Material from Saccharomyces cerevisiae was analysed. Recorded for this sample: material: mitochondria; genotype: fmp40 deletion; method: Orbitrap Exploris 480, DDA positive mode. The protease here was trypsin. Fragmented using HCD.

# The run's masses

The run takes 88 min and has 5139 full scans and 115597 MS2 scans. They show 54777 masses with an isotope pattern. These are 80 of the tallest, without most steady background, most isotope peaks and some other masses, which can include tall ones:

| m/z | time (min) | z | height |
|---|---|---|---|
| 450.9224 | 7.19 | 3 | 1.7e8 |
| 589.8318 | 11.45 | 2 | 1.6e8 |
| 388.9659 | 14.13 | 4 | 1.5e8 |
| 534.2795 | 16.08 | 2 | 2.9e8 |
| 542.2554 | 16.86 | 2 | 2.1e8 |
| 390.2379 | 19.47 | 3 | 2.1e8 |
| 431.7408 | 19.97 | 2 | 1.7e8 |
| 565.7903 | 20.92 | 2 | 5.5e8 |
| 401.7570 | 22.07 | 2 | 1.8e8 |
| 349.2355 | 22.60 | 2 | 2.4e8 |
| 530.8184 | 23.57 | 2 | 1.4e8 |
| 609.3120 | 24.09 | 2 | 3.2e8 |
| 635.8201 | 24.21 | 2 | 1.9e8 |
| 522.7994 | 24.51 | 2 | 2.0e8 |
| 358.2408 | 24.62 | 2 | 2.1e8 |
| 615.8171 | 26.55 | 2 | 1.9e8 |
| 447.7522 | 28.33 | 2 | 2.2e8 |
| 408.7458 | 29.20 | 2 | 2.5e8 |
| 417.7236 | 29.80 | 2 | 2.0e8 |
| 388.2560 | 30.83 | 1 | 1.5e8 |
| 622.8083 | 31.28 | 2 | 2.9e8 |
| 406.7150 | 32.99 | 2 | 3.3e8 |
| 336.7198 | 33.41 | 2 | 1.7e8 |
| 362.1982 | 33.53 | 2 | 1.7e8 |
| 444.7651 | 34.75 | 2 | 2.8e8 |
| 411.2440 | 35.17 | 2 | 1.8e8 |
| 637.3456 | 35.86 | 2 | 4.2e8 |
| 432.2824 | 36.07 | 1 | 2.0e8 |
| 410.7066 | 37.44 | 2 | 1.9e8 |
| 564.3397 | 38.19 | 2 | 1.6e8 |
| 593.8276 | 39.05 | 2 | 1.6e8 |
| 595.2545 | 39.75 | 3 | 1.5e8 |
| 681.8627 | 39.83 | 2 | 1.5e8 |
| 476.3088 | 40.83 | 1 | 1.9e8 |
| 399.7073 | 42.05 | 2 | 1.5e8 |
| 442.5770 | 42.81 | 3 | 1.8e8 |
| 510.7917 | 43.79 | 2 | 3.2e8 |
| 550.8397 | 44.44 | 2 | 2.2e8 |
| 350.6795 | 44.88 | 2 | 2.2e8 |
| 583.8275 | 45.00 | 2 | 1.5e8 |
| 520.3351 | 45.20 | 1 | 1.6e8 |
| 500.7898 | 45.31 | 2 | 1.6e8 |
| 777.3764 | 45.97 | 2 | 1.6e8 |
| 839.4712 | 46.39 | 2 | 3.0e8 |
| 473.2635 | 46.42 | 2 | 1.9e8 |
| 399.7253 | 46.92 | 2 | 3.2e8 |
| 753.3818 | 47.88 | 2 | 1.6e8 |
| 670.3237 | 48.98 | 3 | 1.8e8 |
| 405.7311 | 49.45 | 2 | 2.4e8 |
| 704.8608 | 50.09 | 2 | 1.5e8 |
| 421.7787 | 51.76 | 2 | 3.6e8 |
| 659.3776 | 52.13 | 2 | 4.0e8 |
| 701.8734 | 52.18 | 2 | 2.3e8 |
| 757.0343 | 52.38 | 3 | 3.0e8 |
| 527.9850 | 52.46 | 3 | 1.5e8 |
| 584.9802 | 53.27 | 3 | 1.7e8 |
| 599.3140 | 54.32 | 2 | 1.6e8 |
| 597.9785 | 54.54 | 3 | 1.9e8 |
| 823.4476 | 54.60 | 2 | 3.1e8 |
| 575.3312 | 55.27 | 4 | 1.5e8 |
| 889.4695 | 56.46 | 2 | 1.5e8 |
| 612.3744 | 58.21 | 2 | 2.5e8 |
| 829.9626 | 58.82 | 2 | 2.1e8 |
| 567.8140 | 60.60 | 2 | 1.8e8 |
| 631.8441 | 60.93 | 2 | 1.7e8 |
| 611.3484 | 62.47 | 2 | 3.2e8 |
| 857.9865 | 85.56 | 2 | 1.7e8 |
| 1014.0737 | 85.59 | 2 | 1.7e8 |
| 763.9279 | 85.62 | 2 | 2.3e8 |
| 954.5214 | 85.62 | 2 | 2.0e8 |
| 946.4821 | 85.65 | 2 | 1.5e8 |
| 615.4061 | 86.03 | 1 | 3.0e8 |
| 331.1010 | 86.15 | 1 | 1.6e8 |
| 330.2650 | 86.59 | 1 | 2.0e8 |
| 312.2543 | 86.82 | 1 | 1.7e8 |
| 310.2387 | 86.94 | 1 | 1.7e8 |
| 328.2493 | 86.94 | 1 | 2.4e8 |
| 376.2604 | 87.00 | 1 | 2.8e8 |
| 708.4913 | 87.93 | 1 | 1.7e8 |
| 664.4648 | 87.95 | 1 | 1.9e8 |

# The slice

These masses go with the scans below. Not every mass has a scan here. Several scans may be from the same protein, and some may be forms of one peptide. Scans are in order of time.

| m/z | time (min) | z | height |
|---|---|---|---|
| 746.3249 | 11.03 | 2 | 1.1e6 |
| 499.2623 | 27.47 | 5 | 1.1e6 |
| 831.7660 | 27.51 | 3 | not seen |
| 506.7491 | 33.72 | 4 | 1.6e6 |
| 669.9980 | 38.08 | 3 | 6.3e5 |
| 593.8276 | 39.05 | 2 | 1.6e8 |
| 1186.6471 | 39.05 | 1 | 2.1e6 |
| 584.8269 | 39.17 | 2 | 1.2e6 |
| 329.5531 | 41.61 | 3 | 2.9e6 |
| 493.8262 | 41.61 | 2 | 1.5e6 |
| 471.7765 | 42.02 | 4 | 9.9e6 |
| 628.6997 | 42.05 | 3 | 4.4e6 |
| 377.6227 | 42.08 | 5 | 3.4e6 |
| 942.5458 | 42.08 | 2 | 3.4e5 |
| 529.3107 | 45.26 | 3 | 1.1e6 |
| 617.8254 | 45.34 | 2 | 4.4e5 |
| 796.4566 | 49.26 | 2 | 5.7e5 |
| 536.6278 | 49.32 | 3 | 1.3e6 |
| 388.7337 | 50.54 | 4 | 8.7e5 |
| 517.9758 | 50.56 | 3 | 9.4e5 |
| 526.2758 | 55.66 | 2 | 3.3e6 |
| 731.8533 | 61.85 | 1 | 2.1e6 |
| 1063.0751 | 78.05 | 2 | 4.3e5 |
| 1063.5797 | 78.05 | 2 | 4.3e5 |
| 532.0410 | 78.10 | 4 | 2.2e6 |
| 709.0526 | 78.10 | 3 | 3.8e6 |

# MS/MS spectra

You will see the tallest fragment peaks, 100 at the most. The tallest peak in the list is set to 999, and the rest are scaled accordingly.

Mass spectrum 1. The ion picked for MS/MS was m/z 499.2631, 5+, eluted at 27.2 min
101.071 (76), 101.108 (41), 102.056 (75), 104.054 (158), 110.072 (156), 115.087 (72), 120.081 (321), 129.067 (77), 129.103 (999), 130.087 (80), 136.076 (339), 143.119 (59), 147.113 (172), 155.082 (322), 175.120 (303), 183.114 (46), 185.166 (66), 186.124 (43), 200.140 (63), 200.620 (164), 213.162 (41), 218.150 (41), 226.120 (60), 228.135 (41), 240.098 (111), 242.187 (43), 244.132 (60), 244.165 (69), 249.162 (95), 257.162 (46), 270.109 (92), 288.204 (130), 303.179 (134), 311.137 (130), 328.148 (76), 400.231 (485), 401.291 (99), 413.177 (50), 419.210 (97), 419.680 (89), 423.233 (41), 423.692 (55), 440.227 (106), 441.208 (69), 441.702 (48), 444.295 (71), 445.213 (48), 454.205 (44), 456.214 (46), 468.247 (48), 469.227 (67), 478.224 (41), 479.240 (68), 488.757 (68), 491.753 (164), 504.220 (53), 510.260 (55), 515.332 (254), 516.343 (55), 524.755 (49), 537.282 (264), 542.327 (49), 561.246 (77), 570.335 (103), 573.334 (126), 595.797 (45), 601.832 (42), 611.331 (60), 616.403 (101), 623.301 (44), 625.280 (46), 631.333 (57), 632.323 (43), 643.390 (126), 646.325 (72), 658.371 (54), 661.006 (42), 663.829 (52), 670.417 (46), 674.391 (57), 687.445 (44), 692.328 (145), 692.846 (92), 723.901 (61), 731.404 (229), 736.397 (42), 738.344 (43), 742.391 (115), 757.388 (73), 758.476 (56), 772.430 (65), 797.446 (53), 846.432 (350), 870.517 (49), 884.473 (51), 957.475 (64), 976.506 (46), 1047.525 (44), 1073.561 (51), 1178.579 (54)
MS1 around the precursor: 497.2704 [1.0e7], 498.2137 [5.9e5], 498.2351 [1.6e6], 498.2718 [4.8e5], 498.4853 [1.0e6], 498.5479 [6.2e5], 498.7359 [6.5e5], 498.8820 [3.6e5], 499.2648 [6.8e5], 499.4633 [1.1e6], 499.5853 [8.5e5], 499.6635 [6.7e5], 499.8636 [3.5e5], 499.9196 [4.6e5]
Proposed peptide: LKDKDGNEFMLKPPHGDGLPQR (0.99)
Peaks accounted for: 175.120 (y1); 303.179 (y2); 400.231 (y3); 200.620 (y3^2); 257.162 (y4^2); 570.335 (y5); 742.391 (y7); 440.227 (y8^2); 976.506 (y9); 488.757 (y9^2); 1073.561 (y10); 537.282 (y10^2); 242.187 (b2); 1047.525 (b9); 1178.579 (b10); 646.325 (b11^2); 504.220 (int. PPHGD); 561.246 (int. PPHGDG); 101.071 (imm(Q)); 101.108 (imm(K)); 102.056 (imm(E)); 104.054 (imm(M)); 110.072 (imm(H)); 120.081 (imm(F))

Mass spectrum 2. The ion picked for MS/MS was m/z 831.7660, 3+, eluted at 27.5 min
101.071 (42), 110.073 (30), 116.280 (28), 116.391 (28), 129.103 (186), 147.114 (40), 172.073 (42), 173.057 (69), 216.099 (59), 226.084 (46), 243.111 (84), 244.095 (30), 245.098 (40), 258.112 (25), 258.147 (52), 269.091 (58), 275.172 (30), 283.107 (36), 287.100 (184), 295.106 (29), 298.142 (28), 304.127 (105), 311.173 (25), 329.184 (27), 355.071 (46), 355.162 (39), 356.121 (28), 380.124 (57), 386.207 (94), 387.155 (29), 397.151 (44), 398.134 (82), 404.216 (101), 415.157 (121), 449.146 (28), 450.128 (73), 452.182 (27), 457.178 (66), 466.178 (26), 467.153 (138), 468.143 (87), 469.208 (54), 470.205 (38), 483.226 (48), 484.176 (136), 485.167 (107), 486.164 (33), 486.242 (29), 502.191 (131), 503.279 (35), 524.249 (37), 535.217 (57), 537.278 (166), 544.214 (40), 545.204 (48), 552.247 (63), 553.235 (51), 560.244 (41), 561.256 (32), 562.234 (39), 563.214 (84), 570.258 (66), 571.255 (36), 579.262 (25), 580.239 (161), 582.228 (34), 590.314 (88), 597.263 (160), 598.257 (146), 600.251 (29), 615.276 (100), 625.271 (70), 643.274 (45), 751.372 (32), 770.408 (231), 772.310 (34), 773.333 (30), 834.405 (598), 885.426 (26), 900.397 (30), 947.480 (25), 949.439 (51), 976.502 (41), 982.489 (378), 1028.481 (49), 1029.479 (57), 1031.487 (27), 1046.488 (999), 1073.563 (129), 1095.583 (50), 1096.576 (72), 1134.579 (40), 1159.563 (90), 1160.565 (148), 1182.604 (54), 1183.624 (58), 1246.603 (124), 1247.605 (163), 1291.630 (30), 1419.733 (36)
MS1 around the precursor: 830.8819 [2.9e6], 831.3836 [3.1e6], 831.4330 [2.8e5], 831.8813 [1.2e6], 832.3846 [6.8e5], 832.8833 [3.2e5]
Proposed peptide: LKDKDGNEFMLKPPHGDGLPQR as its M+1 isotope (0.25)
Peaks accounted for: 976.502 (y9); 1073.563 (y10); 537.278 (y10^2); 329.184 (b6^2); 386.207 (b7^2); 524.249 (b9^2); 1291.630 (b11); 1419.733 (b12); 1159.563 (b21^2); 1183.624 (y11-H2O); 1029.479 (b9-H2O); 101.071 (imm(Q)); 110.073 (imm(H))

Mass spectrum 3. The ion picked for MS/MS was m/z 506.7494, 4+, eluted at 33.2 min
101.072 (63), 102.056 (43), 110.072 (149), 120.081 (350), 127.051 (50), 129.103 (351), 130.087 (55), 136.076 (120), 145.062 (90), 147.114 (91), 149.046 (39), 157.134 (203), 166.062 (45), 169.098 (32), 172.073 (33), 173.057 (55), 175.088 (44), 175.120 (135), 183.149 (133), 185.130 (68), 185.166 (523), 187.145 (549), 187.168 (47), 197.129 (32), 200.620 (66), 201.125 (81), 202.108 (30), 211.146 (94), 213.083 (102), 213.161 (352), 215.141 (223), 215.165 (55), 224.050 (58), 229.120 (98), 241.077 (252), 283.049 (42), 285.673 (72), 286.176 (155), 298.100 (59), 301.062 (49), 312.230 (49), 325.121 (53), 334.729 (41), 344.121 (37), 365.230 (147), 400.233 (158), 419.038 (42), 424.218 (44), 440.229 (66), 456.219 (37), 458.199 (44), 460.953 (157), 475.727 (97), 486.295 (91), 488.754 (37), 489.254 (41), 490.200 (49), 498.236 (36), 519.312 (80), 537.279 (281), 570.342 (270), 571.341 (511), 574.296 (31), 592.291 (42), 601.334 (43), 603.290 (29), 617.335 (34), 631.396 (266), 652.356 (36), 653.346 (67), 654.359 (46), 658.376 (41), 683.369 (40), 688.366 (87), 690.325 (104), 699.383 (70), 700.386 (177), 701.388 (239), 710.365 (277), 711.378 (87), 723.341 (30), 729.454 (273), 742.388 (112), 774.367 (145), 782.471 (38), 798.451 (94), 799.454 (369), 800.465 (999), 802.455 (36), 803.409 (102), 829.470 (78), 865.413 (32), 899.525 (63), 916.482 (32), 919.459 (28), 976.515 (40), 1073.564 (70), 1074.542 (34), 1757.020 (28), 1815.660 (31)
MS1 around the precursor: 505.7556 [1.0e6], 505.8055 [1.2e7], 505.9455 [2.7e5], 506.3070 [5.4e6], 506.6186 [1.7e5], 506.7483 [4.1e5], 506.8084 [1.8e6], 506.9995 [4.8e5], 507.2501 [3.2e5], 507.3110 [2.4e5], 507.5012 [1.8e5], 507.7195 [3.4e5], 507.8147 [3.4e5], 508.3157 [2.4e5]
Against scan 1, this peptide measures about 468.31 Da lighter. Shared peaks include that scan's y3, y3^2, y5, y7, y8^2, y9^2, y10 and y10^2.
Proposed peptide: DGNEFM(+15.99)LKPPHGDGLPQR (0.99)
Peaks accounted for: 175.120 (y1); 400.233 (y3); 200.620 (y3^2); 570.342 (y5); 285.673 (y5^2); 742.388 (y7); 440.229 (y8^2); 488.754 (y9^2); 1073.564 (y10); 537.279 (y10^2); 601.334 (y11^2); 173.057 (b2); 145.062 (a2); 101.072 (imm(Q)); 102.056 (imm(E)); 110.072 (imm(H)); 120.081 (imm(F)); 489.254 (y9^2 isotope)

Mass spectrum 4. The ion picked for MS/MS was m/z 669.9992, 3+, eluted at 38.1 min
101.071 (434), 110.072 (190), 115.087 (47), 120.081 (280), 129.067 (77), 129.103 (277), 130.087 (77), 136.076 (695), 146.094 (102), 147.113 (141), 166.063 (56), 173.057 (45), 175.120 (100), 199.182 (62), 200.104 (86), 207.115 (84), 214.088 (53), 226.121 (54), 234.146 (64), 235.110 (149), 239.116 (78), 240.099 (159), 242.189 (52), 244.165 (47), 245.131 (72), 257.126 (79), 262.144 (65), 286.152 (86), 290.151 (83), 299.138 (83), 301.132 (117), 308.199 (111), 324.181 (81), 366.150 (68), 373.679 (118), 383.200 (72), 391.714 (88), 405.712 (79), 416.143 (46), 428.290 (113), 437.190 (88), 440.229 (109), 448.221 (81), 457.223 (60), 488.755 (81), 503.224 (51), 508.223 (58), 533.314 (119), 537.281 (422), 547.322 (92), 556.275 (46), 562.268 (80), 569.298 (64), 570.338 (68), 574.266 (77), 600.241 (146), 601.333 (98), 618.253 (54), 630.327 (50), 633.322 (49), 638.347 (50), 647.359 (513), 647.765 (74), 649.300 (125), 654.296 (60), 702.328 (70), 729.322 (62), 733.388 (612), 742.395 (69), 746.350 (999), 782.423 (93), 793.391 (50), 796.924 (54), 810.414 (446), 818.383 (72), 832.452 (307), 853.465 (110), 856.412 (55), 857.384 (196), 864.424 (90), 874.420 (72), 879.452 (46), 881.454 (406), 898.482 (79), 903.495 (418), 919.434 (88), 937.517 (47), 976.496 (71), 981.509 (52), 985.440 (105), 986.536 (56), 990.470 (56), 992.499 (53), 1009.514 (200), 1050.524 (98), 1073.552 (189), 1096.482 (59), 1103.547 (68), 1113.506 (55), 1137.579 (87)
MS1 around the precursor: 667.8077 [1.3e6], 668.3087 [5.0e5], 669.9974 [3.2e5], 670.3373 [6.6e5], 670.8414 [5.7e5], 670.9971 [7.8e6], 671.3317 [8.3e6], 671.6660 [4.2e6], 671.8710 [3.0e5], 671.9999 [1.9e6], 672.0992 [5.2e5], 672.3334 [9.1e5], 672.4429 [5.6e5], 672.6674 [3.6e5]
Compared with scan 3, the neutral mass is about 15.99 Da lighter. Recurring here: scan 3's y1, y5, y7, y8^2, y9^2, y10, y10^2 and y11^2.
Proposed peptide: DGNEFMLKPPHGDGLPQR (0.99)
Peaks accounted for: 175.120 (y1); 570.338 (y5); 742.395 (y7); 879.452 (y8); 440.229 (y8^2); 976.496 (y9); 488.755 (y9^2); 1073.552 (y10); 537.281 (y10^2); 601.333 (y11^2); 796.924 (y14^2); 173.057 (b2); 416.143 (b4); 286.152 (y2-NH3); 383.200 (y3-NH3); 556.275 (b10-H2O^2); 101.071 (imm(Q)); 110.072 (imm(H)); 120.081 (imm(F))
Likely co-fragmented peptide: PPLPQNYAQQQPSNWDK (3+), giving 147.113 (y1); 308.199 (b3); 448.221 (y3); 533.314 (b5); 562.268 (y4); 649.300 (y5); 746.350 (y6); 810.414 (b7); 881.454 (b8); 1009.514 (b9); 1137.579 (b10)

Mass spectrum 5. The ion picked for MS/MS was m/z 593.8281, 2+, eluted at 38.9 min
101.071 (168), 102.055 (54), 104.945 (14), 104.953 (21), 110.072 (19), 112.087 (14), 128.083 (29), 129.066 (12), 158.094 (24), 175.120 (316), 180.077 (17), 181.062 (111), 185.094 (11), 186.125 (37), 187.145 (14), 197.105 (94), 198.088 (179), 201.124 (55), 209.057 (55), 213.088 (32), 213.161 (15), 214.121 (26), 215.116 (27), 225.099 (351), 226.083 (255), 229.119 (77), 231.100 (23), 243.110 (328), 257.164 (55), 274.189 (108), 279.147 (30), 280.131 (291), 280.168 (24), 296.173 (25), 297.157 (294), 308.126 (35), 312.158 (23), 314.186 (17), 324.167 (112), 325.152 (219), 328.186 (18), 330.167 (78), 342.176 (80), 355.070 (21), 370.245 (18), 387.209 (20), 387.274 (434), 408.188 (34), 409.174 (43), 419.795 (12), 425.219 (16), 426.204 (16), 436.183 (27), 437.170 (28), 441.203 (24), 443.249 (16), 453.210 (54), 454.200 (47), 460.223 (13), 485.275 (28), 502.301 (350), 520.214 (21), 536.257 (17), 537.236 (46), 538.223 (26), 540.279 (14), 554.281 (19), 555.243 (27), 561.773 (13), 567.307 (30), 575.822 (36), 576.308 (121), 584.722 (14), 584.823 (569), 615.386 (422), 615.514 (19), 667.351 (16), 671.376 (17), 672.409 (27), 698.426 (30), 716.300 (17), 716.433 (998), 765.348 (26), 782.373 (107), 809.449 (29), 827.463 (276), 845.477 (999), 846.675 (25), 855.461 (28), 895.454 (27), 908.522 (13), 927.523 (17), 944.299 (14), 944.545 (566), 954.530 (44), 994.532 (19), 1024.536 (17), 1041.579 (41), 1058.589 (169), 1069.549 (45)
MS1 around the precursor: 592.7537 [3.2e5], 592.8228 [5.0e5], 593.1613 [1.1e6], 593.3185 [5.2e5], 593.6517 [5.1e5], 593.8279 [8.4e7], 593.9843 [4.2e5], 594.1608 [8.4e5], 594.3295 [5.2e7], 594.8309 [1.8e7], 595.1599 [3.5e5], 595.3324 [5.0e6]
Proposed peptide: QNVETLDIVR (0.99)
Peaks accounted for: 175.120 (y1); 274.189 (y2); 387.274 (y3); 502.301 (y4); 615.386 (y5); 716.433 (y6); 845.477 (y7); 944.545 (y8); 1058.589 (y9); 243.110 (b2); 342.176 (b3); 158.094 (y1-NH3); 257.164 (y2-NH3); 370.245 (y3-NH3); 485.275 (y4-NH3); 698.426 (y6-H2O); 827.463 (y7-H2O); 927.523 (y8-NH3); 225.099 (b2-H2O); 226.083 (b2-NH3); 324.167 (b3-H2O); 325.152 (b3-NH3); 453.210 (b4-H2O); 454.200 (b4-NH3); 555.243 (b5-NH3); 782.373 (b7-H2O); 895.454 (b8-H2O); 994.532 (b9-H2O); 101.071 (a1); 215.116 (a2); 314.186 (a3); 584.823 (precursor-H2O^2); 186.125 (int. NV-CO); 201.124 (int. VE-CO); 213.088 (int. ET-H2O); 213.161 (int. IV); 214.121 (int. NV); 229.119 (int. VE); 231.100 (int. ET); 312.158 (int. VET-H2O); 328.186 (int. DIV); 330.167 (int. VET); 443.249 (int. VETL); 102.055 (imm(E)); 112.087 (imm(R-NH3))

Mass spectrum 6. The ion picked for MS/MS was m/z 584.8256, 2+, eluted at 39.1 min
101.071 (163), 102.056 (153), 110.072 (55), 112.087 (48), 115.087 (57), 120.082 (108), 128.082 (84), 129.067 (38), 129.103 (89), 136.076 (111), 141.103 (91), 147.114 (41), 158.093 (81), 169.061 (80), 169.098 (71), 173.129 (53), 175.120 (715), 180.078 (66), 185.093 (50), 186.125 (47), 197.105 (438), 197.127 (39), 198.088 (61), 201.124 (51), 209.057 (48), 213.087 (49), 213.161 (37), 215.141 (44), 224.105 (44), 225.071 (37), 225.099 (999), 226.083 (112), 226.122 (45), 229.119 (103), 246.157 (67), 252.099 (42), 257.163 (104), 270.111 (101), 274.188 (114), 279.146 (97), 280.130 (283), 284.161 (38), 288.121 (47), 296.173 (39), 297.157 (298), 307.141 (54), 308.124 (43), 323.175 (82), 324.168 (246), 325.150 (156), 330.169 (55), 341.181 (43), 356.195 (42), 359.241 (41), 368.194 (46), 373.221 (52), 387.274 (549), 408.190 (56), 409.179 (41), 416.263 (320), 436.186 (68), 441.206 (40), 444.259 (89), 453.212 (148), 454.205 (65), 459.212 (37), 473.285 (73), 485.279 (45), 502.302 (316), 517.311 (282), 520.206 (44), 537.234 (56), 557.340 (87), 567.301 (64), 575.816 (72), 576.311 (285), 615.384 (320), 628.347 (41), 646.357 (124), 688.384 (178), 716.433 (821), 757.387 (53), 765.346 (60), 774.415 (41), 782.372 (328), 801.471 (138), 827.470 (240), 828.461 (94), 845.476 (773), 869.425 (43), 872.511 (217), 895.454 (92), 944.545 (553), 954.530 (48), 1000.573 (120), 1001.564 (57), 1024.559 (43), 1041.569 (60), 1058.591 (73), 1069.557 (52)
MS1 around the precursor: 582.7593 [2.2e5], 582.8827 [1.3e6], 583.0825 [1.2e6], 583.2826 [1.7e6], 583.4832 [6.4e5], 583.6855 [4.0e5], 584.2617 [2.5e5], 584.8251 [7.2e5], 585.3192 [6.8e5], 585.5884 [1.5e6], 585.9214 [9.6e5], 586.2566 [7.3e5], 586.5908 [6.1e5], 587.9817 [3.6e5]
Proposed peptide: none found

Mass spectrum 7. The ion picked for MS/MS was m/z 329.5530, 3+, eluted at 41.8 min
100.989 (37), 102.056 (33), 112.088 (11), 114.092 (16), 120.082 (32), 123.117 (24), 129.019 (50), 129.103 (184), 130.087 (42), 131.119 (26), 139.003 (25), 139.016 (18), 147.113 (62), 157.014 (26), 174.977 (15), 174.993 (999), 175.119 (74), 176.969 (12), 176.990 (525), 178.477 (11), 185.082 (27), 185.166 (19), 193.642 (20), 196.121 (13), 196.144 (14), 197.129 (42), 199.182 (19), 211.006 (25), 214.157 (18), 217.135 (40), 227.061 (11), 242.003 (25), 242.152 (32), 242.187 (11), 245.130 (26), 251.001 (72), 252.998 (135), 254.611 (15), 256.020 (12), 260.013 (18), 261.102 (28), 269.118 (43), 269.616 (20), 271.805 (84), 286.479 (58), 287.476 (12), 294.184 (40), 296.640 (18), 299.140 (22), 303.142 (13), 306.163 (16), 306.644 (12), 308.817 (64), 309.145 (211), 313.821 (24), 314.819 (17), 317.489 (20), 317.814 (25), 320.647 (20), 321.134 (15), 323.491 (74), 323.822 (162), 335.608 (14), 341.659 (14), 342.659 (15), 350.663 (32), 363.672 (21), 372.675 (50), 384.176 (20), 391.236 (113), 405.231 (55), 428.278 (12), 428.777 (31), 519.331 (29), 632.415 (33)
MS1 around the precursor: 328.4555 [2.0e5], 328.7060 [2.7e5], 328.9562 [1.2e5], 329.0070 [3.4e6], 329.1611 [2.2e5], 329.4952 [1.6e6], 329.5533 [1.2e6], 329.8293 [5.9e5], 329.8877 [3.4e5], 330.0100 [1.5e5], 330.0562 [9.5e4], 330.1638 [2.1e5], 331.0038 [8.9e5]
Proposed peptide: LQLLKPFK (0.85)
Peaks accounted for: 147.113 (y1); 294.184 (y2); 391.236 (y3); 196.121 (y3^2); 519.331 (y4); 632.415 (y5); 242.152 (b2); 129.103 (y1-H2O); 130.087 (y1-NH3); 214.157 (a2); 120.082 (imm(F))

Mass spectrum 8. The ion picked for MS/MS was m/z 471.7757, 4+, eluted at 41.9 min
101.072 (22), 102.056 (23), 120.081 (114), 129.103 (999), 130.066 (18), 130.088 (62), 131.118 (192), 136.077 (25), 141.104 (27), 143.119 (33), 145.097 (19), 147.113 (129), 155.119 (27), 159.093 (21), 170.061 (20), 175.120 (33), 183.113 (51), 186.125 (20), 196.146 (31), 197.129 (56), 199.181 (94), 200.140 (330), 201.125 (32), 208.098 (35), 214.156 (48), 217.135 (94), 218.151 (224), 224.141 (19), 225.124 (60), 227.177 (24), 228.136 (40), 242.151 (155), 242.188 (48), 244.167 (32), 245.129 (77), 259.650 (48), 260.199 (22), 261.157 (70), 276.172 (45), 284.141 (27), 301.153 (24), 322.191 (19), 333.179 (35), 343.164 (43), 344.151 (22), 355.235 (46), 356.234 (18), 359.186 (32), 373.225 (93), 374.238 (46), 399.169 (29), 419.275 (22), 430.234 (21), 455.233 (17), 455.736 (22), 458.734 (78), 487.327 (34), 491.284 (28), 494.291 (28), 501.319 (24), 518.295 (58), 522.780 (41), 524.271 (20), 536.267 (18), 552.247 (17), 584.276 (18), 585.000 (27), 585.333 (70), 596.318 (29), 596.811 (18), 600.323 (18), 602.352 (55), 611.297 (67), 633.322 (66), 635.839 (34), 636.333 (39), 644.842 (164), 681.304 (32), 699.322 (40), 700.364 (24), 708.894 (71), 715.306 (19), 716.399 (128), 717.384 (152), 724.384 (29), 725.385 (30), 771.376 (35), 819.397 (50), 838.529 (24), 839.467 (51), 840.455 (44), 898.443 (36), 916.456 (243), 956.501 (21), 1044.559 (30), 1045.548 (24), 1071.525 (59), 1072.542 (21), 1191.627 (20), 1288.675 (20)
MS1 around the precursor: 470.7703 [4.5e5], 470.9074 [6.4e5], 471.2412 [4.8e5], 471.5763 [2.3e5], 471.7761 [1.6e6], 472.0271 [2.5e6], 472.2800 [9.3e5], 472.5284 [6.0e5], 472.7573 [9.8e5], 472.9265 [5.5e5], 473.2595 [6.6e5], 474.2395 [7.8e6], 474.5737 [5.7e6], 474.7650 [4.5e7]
Compared with scan 7, this peptide measures about 897.44 Da heavier. The peaks in common include scan 7's b2 and y1. Shifted by that mass, divided by the ion's charge: that scan's y2 to 1191.627 (y10 here), y3 to 1288.675 (y11 here), y3^2 to 644.842 (y11^2 here).
Proposed peptide: LQLLKPFKPWDGKDAK (0.99)
Peaks accounted for: 147.113 (y1); 218.151 (y2); 333.179 (y3); 518.295 (y5); 259.650 (y5^2); 633.322 (y6); 819.397 (y7); 916.456 (y8); 458.734 (y8^2); 1044.559 (y9); 522.780 (y9^2); 1191.627 (y10); 596.318 (y10^2); 1288.675 (y11); 644.842 (y11^2); 430.234 (y11^3); 708.894 (y12^2); 242.151 (b2); 355.235 (b3); 129.103 (y1-H2O); 130.088 (y1-NH3); 200.140 (y2-H2O); 201.125 (y2-NH3); 898.443 (y8-H2O); 635.839 (y11-H2O^2); 636.333 (y11-NH3^2); 700.364 (y12-NH3^2); 224.141 (b2-H2O); 225.124 (b2-NH3); 214.156 (a2); 301.153 (int. DGK); 373.225 (int. KPF); 399.169 (int. PWD); 501.319 (int. KPFK); 101.072 (imm(Q)); 120.081 (imm(F)); 159.093 (imm(W))

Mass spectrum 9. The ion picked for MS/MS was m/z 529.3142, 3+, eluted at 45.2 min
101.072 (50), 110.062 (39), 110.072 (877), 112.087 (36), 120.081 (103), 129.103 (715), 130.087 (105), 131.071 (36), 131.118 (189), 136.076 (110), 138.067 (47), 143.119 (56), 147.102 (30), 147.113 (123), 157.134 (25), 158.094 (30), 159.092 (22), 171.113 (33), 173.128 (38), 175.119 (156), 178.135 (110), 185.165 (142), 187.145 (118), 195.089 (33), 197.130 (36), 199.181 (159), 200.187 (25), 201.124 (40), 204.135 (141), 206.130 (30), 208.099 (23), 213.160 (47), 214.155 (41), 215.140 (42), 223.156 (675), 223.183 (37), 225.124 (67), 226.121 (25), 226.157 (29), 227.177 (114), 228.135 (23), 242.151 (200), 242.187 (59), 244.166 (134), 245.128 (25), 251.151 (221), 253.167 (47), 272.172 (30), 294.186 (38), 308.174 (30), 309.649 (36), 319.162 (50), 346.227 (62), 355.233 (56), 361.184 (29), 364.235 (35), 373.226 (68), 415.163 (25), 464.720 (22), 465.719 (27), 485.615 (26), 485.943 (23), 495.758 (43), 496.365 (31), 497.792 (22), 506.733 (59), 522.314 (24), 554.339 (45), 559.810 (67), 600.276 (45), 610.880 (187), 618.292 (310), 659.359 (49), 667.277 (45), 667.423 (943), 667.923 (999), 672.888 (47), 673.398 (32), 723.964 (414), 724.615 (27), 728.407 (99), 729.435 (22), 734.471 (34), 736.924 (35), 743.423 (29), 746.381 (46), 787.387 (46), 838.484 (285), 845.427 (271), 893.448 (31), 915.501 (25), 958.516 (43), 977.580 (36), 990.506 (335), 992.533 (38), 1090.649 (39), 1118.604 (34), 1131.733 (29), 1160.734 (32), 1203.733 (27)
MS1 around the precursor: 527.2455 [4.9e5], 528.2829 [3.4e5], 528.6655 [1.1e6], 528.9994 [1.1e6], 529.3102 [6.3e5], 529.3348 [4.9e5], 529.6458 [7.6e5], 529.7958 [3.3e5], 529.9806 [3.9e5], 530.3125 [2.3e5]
Proposed peptide: LQLLKPFKPW(+15.99)DGK (0.40)
Peaks accounted for: 147.113 (y1); 204.135 (y2); 319.162 (y3); 618.292 (y5); 309.649 (y5^2); 746.381 (y6); 893.448 (y7); 990.506 (y8); 495.758 (y8^2); 1118.604 (y9); 559.810 (y9^2); 672.888 (y11^2); 736.924 (y12^2); 242.151 (b2); 355.233 (b3); 129.103 (y1-H2O); 130.087 (y1-NH3); 600.276 (y5-H2O); 728.407 (y12-NH3^2); 225.124 (b2-NH3); 214.155 (a2); 101.072 (imm(Q)); 120.081 (imm(F)); 159.092 (imm(W))

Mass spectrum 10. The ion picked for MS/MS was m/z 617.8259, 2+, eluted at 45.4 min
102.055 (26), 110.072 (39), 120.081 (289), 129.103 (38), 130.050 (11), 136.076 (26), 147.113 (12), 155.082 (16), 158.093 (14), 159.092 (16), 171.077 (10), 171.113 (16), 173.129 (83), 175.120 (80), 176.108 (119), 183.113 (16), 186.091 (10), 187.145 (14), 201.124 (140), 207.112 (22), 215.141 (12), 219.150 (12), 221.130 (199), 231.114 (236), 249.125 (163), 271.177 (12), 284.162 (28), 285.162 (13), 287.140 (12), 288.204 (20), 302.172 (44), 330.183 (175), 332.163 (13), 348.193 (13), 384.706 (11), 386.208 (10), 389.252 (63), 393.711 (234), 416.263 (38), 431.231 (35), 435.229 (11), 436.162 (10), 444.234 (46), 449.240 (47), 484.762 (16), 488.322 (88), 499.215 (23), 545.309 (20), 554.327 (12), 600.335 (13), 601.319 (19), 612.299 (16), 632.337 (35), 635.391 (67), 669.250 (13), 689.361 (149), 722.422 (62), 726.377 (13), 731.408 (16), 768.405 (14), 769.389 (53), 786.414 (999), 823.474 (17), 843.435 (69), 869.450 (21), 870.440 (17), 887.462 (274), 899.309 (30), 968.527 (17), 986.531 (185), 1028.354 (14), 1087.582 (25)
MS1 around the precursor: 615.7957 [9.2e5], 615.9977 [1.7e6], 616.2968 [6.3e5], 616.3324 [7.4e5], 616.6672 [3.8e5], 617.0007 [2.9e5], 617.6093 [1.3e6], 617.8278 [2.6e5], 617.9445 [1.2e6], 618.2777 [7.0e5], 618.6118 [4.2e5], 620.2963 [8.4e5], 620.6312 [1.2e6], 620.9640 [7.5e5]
Proposed peptide: FTVTPGSEQIR (0.99)
Peaks accounted for: 175.120 (y1); 288.204 (y2); 416.263 (y3); 545.309 (y4); 632.337 (y5); 689.361 (y6); 786.414 (y7); 393.711 (y7^2); 887.462 (y8); 444.234 (y8^2); 986.531 (y9); 1087.582 (y10); 249.125 (b2); 348.193 (b3); 449.240 (b4); 158.093 (y1-NH3); 271.177 (y2-NH3); 768.405 (y7-H2O); 769.389 (y7-NH3); 384.706 (y7-H2O^2); 869.450 (y8-H2O); 870.440 (y8-NH3); 435.229 (y8-H2O^2); 968.527 (y9-H2O); 484.762 (y9-H2O^2); 231.114 (b2-H2O); 330.183 (b3-H2O); 431.231 (b4-H2O); 221.130 (a2); 155.082 (int. PG); 173.129 (int. TV-CO); 183.113 (int. TV-H2O); 201.124 (int. TV); 284.162 (int. TVT-H2O); 302.172 (int. TVT); 499.215 (int. PGSEQ); 612.299 (int. PGSEQI); 102.055 (imm(E)); 120.081 (imm(F))

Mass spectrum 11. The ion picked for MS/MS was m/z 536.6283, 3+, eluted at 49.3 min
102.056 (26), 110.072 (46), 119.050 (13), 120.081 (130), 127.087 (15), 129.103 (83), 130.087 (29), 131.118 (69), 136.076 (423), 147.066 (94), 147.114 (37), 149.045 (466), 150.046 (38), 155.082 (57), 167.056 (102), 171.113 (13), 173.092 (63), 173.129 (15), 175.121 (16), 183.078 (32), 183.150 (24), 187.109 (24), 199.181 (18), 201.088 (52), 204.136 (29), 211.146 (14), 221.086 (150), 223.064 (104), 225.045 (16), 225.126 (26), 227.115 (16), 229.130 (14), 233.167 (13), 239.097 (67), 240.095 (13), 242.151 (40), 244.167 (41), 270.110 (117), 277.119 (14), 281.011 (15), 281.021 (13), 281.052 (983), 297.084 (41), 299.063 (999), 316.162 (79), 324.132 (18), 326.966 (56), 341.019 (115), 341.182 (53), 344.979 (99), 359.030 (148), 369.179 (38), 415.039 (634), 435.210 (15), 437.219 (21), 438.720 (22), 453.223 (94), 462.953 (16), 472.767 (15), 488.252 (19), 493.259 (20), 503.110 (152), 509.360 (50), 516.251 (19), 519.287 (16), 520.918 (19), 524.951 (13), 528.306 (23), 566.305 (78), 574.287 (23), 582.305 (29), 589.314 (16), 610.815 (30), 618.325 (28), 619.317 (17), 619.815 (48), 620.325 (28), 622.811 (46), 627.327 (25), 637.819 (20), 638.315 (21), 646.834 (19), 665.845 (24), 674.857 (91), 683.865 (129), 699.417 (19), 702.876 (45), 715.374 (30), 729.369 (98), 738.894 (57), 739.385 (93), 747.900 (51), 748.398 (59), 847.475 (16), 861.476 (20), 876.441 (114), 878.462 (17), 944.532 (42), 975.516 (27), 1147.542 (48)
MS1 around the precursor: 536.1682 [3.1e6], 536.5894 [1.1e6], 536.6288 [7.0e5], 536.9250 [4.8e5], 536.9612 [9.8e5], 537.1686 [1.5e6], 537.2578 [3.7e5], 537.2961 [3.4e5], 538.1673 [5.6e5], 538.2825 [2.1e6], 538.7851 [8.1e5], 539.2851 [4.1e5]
Proposed peptide: unidentified

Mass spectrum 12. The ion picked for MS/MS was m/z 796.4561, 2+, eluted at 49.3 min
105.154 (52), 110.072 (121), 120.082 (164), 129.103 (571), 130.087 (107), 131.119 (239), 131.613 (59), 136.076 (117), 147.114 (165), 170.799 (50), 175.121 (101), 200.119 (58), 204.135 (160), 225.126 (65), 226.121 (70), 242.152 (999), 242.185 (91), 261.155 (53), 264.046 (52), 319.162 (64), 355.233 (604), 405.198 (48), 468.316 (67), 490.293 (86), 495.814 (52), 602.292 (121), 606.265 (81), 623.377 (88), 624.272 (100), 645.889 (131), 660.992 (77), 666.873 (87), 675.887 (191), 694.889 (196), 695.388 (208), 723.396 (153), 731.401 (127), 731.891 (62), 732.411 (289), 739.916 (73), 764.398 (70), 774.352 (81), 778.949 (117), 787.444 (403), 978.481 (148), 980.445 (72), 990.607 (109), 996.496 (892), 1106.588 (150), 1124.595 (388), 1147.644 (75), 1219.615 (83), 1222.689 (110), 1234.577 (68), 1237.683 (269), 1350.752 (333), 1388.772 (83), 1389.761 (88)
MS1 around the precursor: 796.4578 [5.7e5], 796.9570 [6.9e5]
Proposed peptide: unidentified

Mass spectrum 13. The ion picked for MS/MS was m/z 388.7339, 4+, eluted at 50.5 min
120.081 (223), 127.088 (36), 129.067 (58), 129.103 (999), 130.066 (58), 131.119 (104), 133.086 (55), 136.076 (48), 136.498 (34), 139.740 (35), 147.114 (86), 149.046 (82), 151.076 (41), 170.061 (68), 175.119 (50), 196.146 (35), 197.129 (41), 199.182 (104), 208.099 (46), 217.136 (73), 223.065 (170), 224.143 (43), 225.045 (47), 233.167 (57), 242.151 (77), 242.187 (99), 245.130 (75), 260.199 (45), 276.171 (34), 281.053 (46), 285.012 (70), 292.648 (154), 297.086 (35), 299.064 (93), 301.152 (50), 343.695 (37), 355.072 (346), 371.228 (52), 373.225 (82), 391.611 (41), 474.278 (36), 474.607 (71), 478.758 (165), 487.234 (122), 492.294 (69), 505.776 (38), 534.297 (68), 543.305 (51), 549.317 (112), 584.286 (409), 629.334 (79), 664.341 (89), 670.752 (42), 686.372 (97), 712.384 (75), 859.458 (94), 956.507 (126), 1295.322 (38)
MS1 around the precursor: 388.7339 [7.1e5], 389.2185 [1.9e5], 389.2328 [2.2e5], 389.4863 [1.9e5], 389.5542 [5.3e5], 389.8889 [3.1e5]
Compared with scan 8, this peptide measures about 332.17 Da lighter. Shared peaks include scan 8's b2 and y1. Shifted by that mass, divided by the ion's charge: that scan's y6 to 301.152 (y3 here), y7 to 487.234 (y4 here), y8 to 584.286 (y5 here), y8^2 to 292.648 (y5^2 here), y9 to 712.384 (y6 here).
Proposed peptide: LQLLKPFKPWD(-18.01)GK (0.85)
Peaks accounted for: 147.114 (y1); 301.152 (y3); 487.234 (y4); 584.286 (y5); 292.648 (y5^2); 712.384 (y6); 859.458 (y7); 956.507 (y8); 478.758 (y8^2); 242.151 (b2); 129.103 (y1-H2O); 534.297 (y9-NH3^2); 224.143 (b2-H2O); 373.225 (int. KPF); 120.081 (imm(F))

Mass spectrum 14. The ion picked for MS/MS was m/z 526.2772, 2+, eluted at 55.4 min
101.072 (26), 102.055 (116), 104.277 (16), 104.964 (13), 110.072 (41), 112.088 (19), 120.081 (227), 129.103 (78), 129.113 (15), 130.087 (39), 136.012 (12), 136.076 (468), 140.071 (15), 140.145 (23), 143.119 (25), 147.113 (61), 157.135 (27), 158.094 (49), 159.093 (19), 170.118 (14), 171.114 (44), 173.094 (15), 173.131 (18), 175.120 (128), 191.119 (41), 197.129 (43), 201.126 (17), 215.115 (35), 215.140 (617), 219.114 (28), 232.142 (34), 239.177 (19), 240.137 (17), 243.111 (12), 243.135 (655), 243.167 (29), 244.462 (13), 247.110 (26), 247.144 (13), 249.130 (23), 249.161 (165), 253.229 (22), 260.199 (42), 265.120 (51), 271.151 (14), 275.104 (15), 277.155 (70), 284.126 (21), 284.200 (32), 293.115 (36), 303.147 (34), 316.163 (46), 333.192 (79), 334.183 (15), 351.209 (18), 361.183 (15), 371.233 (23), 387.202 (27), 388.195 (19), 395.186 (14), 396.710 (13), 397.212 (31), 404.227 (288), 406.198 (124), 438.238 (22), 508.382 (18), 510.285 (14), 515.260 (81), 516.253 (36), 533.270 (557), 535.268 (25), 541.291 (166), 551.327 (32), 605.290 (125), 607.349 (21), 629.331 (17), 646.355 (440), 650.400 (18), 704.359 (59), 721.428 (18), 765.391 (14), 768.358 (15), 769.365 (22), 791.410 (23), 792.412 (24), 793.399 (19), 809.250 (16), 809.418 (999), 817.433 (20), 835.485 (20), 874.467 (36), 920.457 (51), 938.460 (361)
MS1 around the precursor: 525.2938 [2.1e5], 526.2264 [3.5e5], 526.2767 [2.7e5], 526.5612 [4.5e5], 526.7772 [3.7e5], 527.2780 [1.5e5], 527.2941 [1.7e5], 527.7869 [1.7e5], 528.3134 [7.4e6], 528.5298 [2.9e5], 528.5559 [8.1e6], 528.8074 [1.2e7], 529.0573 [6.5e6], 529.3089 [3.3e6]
Proposed peptide: IEYLEATGR (0.99)
Peaks accounted for: 175.120 (y1); 232.142 (y2); 333.192 (y3); 404.227 (y4); 533.270 (y5); 646.355 (y6); 809.418 (y7); 938.460 (y8); 243.135 (b2); 406.198 (b3); 158.094 (y1-NH3); 215.115 (y2-NH3); 316.163 (y3-NH3); 387.202 (y4-NH3); 515.260 (y5-H2O); 629.331 (y6-NH3); 791.410 (y7-H2O); 920.457 (y8-H2O); 215.140 (a2); 173.094 (int. AT); 249.161 (int. YL-CO); 265.120 (int. EY-CO); 275.104 (int. EY-H2O); 277.155 (int. YL); 293.115 (int. EY); 102.055 (imm(E)); 112.088 (imm(R-NH3)); 129.113 (imm(R)); 136.076 (imm(Y)); 792.412 (y7-H2O isotope)

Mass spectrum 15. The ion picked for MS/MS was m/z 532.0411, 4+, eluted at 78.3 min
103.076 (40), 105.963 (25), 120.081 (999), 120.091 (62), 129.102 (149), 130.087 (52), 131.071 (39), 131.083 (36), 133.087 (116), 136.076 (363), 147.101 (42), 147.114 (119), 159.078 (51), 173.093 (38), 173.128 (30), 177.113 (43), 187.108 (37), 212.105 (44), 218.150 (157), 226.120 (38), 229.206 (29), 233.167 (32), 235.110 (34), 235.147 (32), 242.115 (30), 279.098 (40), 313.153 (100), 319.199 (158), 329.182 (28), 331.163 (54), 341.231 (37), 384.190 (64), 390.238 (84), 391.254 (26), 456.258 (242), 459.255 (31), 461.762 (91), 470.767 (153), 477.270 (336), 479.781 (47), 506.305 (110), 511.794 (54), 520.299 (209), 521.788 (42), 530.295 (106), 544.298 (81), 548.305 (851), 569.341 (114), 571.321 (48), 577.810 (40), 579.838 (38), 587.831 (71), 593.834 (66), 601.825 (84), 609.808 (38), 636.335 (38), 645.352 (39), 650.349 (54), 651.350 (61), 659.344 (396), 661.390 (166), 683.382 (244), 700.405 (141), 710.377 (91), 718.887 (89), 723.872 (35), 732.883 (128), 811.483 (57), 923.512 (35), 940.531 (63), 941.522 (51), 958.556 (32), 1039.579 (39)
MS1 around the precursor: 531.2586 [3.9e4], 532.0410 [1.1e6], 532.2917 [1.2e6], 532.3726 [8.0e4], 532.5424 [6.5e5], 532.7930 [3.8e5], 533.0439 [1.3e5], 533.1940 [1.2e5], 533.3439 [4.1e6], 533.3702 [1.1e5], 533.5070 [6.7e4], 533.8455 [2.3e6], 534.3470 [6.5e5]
Proposed peptide: RAIDLNKEVYDFLASATAK (0.99)
Peaks accounted for: 147.114 (y1); 218.150 (y2); 319.199 (y3); 390.238 (y4); 477.270 (y5); 548.305 (y6); 661.390 (y7); 341.231 (b3); 456.258 (b4); 569.341 (b5); 683.382 (b6); 811.483 (b7); 940.531 (b8); 470.767 (b8^2); 1039.579 (b9); 520.299 (b9^2); 601.825 (b10^2); 659.344 (b11^2); 732.883 (b12^2); 129.102 (y1-H2O); 130.087 (y1-NH3); 187.108 (y4-NH3^2); 459.255 (y5-H2O); 530.295 (y6-H2O); 923.512 (b8-NH3); 461.762 (b8-H2O^2); 511.794 (b9-NH3^2); 650.349 (b11-H2O^2); 723.872 (b12-H2O^2); 131.083 (int. AS-CO); 159.078 (int. AS); 173.093 (int. AT); 279.098 (int. YD); 331.163 (int. ASAT); 120.081 (imm(F)); 136.076 (imm(Y))

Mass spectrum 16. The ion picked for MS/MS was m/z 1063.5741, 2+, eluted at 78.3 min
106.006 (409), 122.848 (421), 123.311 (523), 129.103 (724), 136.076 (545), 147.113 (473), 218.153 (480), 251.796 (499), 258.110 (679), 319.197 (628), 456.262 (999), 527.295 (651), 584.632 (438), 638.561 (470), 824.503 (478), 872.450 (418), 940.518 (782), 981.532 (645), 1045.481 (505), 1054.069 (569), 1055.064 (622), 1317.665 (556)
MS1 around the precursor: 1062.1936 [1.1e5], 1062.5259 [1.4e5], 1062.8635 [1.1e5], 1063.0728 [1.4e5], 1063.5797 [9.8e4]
Proposed peptide: RAIDLNKEVYDFLASATAK as its M+1 isotope (0.90)
Peaks accounted for: 147.113 (y1); 218.153 (y2); 319.197 (y3); 456.262 (b4); 940.518 (b8); 1317.665 (b11); 129.103 (y1-H2O); 1054.069 (precursor-H2O^2); 136.076 (imm(Y))

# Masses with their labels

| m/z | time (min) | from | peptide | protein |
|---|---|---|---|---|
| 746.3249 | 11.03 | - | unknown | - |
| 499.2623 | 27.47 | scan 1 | LKDKDGNEFMLKPPHGDGLPQR | ACO1 |
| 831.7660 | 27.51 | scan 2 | LKDKDGNEFMLKPPHGDGLPQR as its M+1 isotope (only a guess) | ACO1, if the peptide is right |
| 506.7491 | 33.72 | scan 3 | DGNEFM(+15.99)LKPPHGDGLPQR | ACO1 |
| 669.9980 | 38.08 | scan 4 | DGNEFMLKPPHGDGLPQR | ACO1 |
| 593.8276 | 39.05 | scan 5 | QNVETLDIVR | ACO1 |
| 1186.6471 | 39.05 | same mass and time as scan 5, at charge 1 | QNVETLDIVR | ACO1 |
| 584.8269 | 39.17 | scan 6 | unknown | - |
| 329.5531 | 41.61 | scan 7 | LQLLKPFK | ACO1 |
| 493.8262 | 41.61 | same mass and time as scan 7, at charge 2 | LQLLKPFK | ACO1 |
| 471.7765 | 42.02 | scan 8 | LQLLKPFKPWDGKDAK | ACO1 |
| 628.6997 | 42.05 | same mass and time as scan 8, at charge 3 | LQLLKPFKPWDGKDAK | ACO1 |
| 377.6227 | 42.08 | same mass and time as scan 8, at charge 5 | LQLLKPFKPWDGKDAK | ACO1 |
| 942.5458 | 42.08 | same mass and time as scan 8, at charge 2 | LQLLKPFKPWDGKDAK | ACO1 |
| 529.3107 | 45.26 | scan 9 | LQLLKPFKPW(+15.99)DGK (only a guess) | ACO1, if the peptide is right |
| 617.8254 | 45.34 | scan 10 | FTVTPGSEQIR | ACO1 |
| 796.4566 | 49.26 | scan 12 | unknown | - |
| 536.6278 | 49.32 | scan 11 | unknown | - |
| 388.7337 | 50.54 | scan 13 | LQLLKPFKPWD(-18.01)GK | ACO1 |
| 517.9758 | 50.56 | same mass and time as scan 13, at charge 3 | LQLLKPFKPWD(-18.01)GK | ACO1 |
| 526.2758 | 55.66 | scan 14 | IEYLEATGR | ACO1 |
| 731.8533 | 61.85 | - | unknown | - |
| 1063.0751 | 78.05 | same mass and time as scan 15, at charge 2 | RAIDLNKEVYDFLASATAK | ACO1 |
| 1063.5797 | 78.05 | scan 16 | RAIDLNKEVYDFLASATAK as its M+1 isotope | ACO1 |
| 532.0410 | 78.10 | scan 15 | RAIDLNKEVYDFLASATAK | ACO1 |
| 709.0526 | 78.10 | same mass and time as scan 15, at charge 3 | RAIDLNKEVYDFLASATAK | ACO1 |

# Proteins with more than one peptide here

- Scans 1, 3, 4, 5, 7, 8, 10, 13, 14, 15 and 16: 9 peptides of Aconitate hydratase, mitochondrial (ACO1, P19414). These scans cover residues 43-52, 138-156, 300-308, 411-421, 511-532 and 562-577 of its 778 residues. Scans 2 and 9 may belong here too.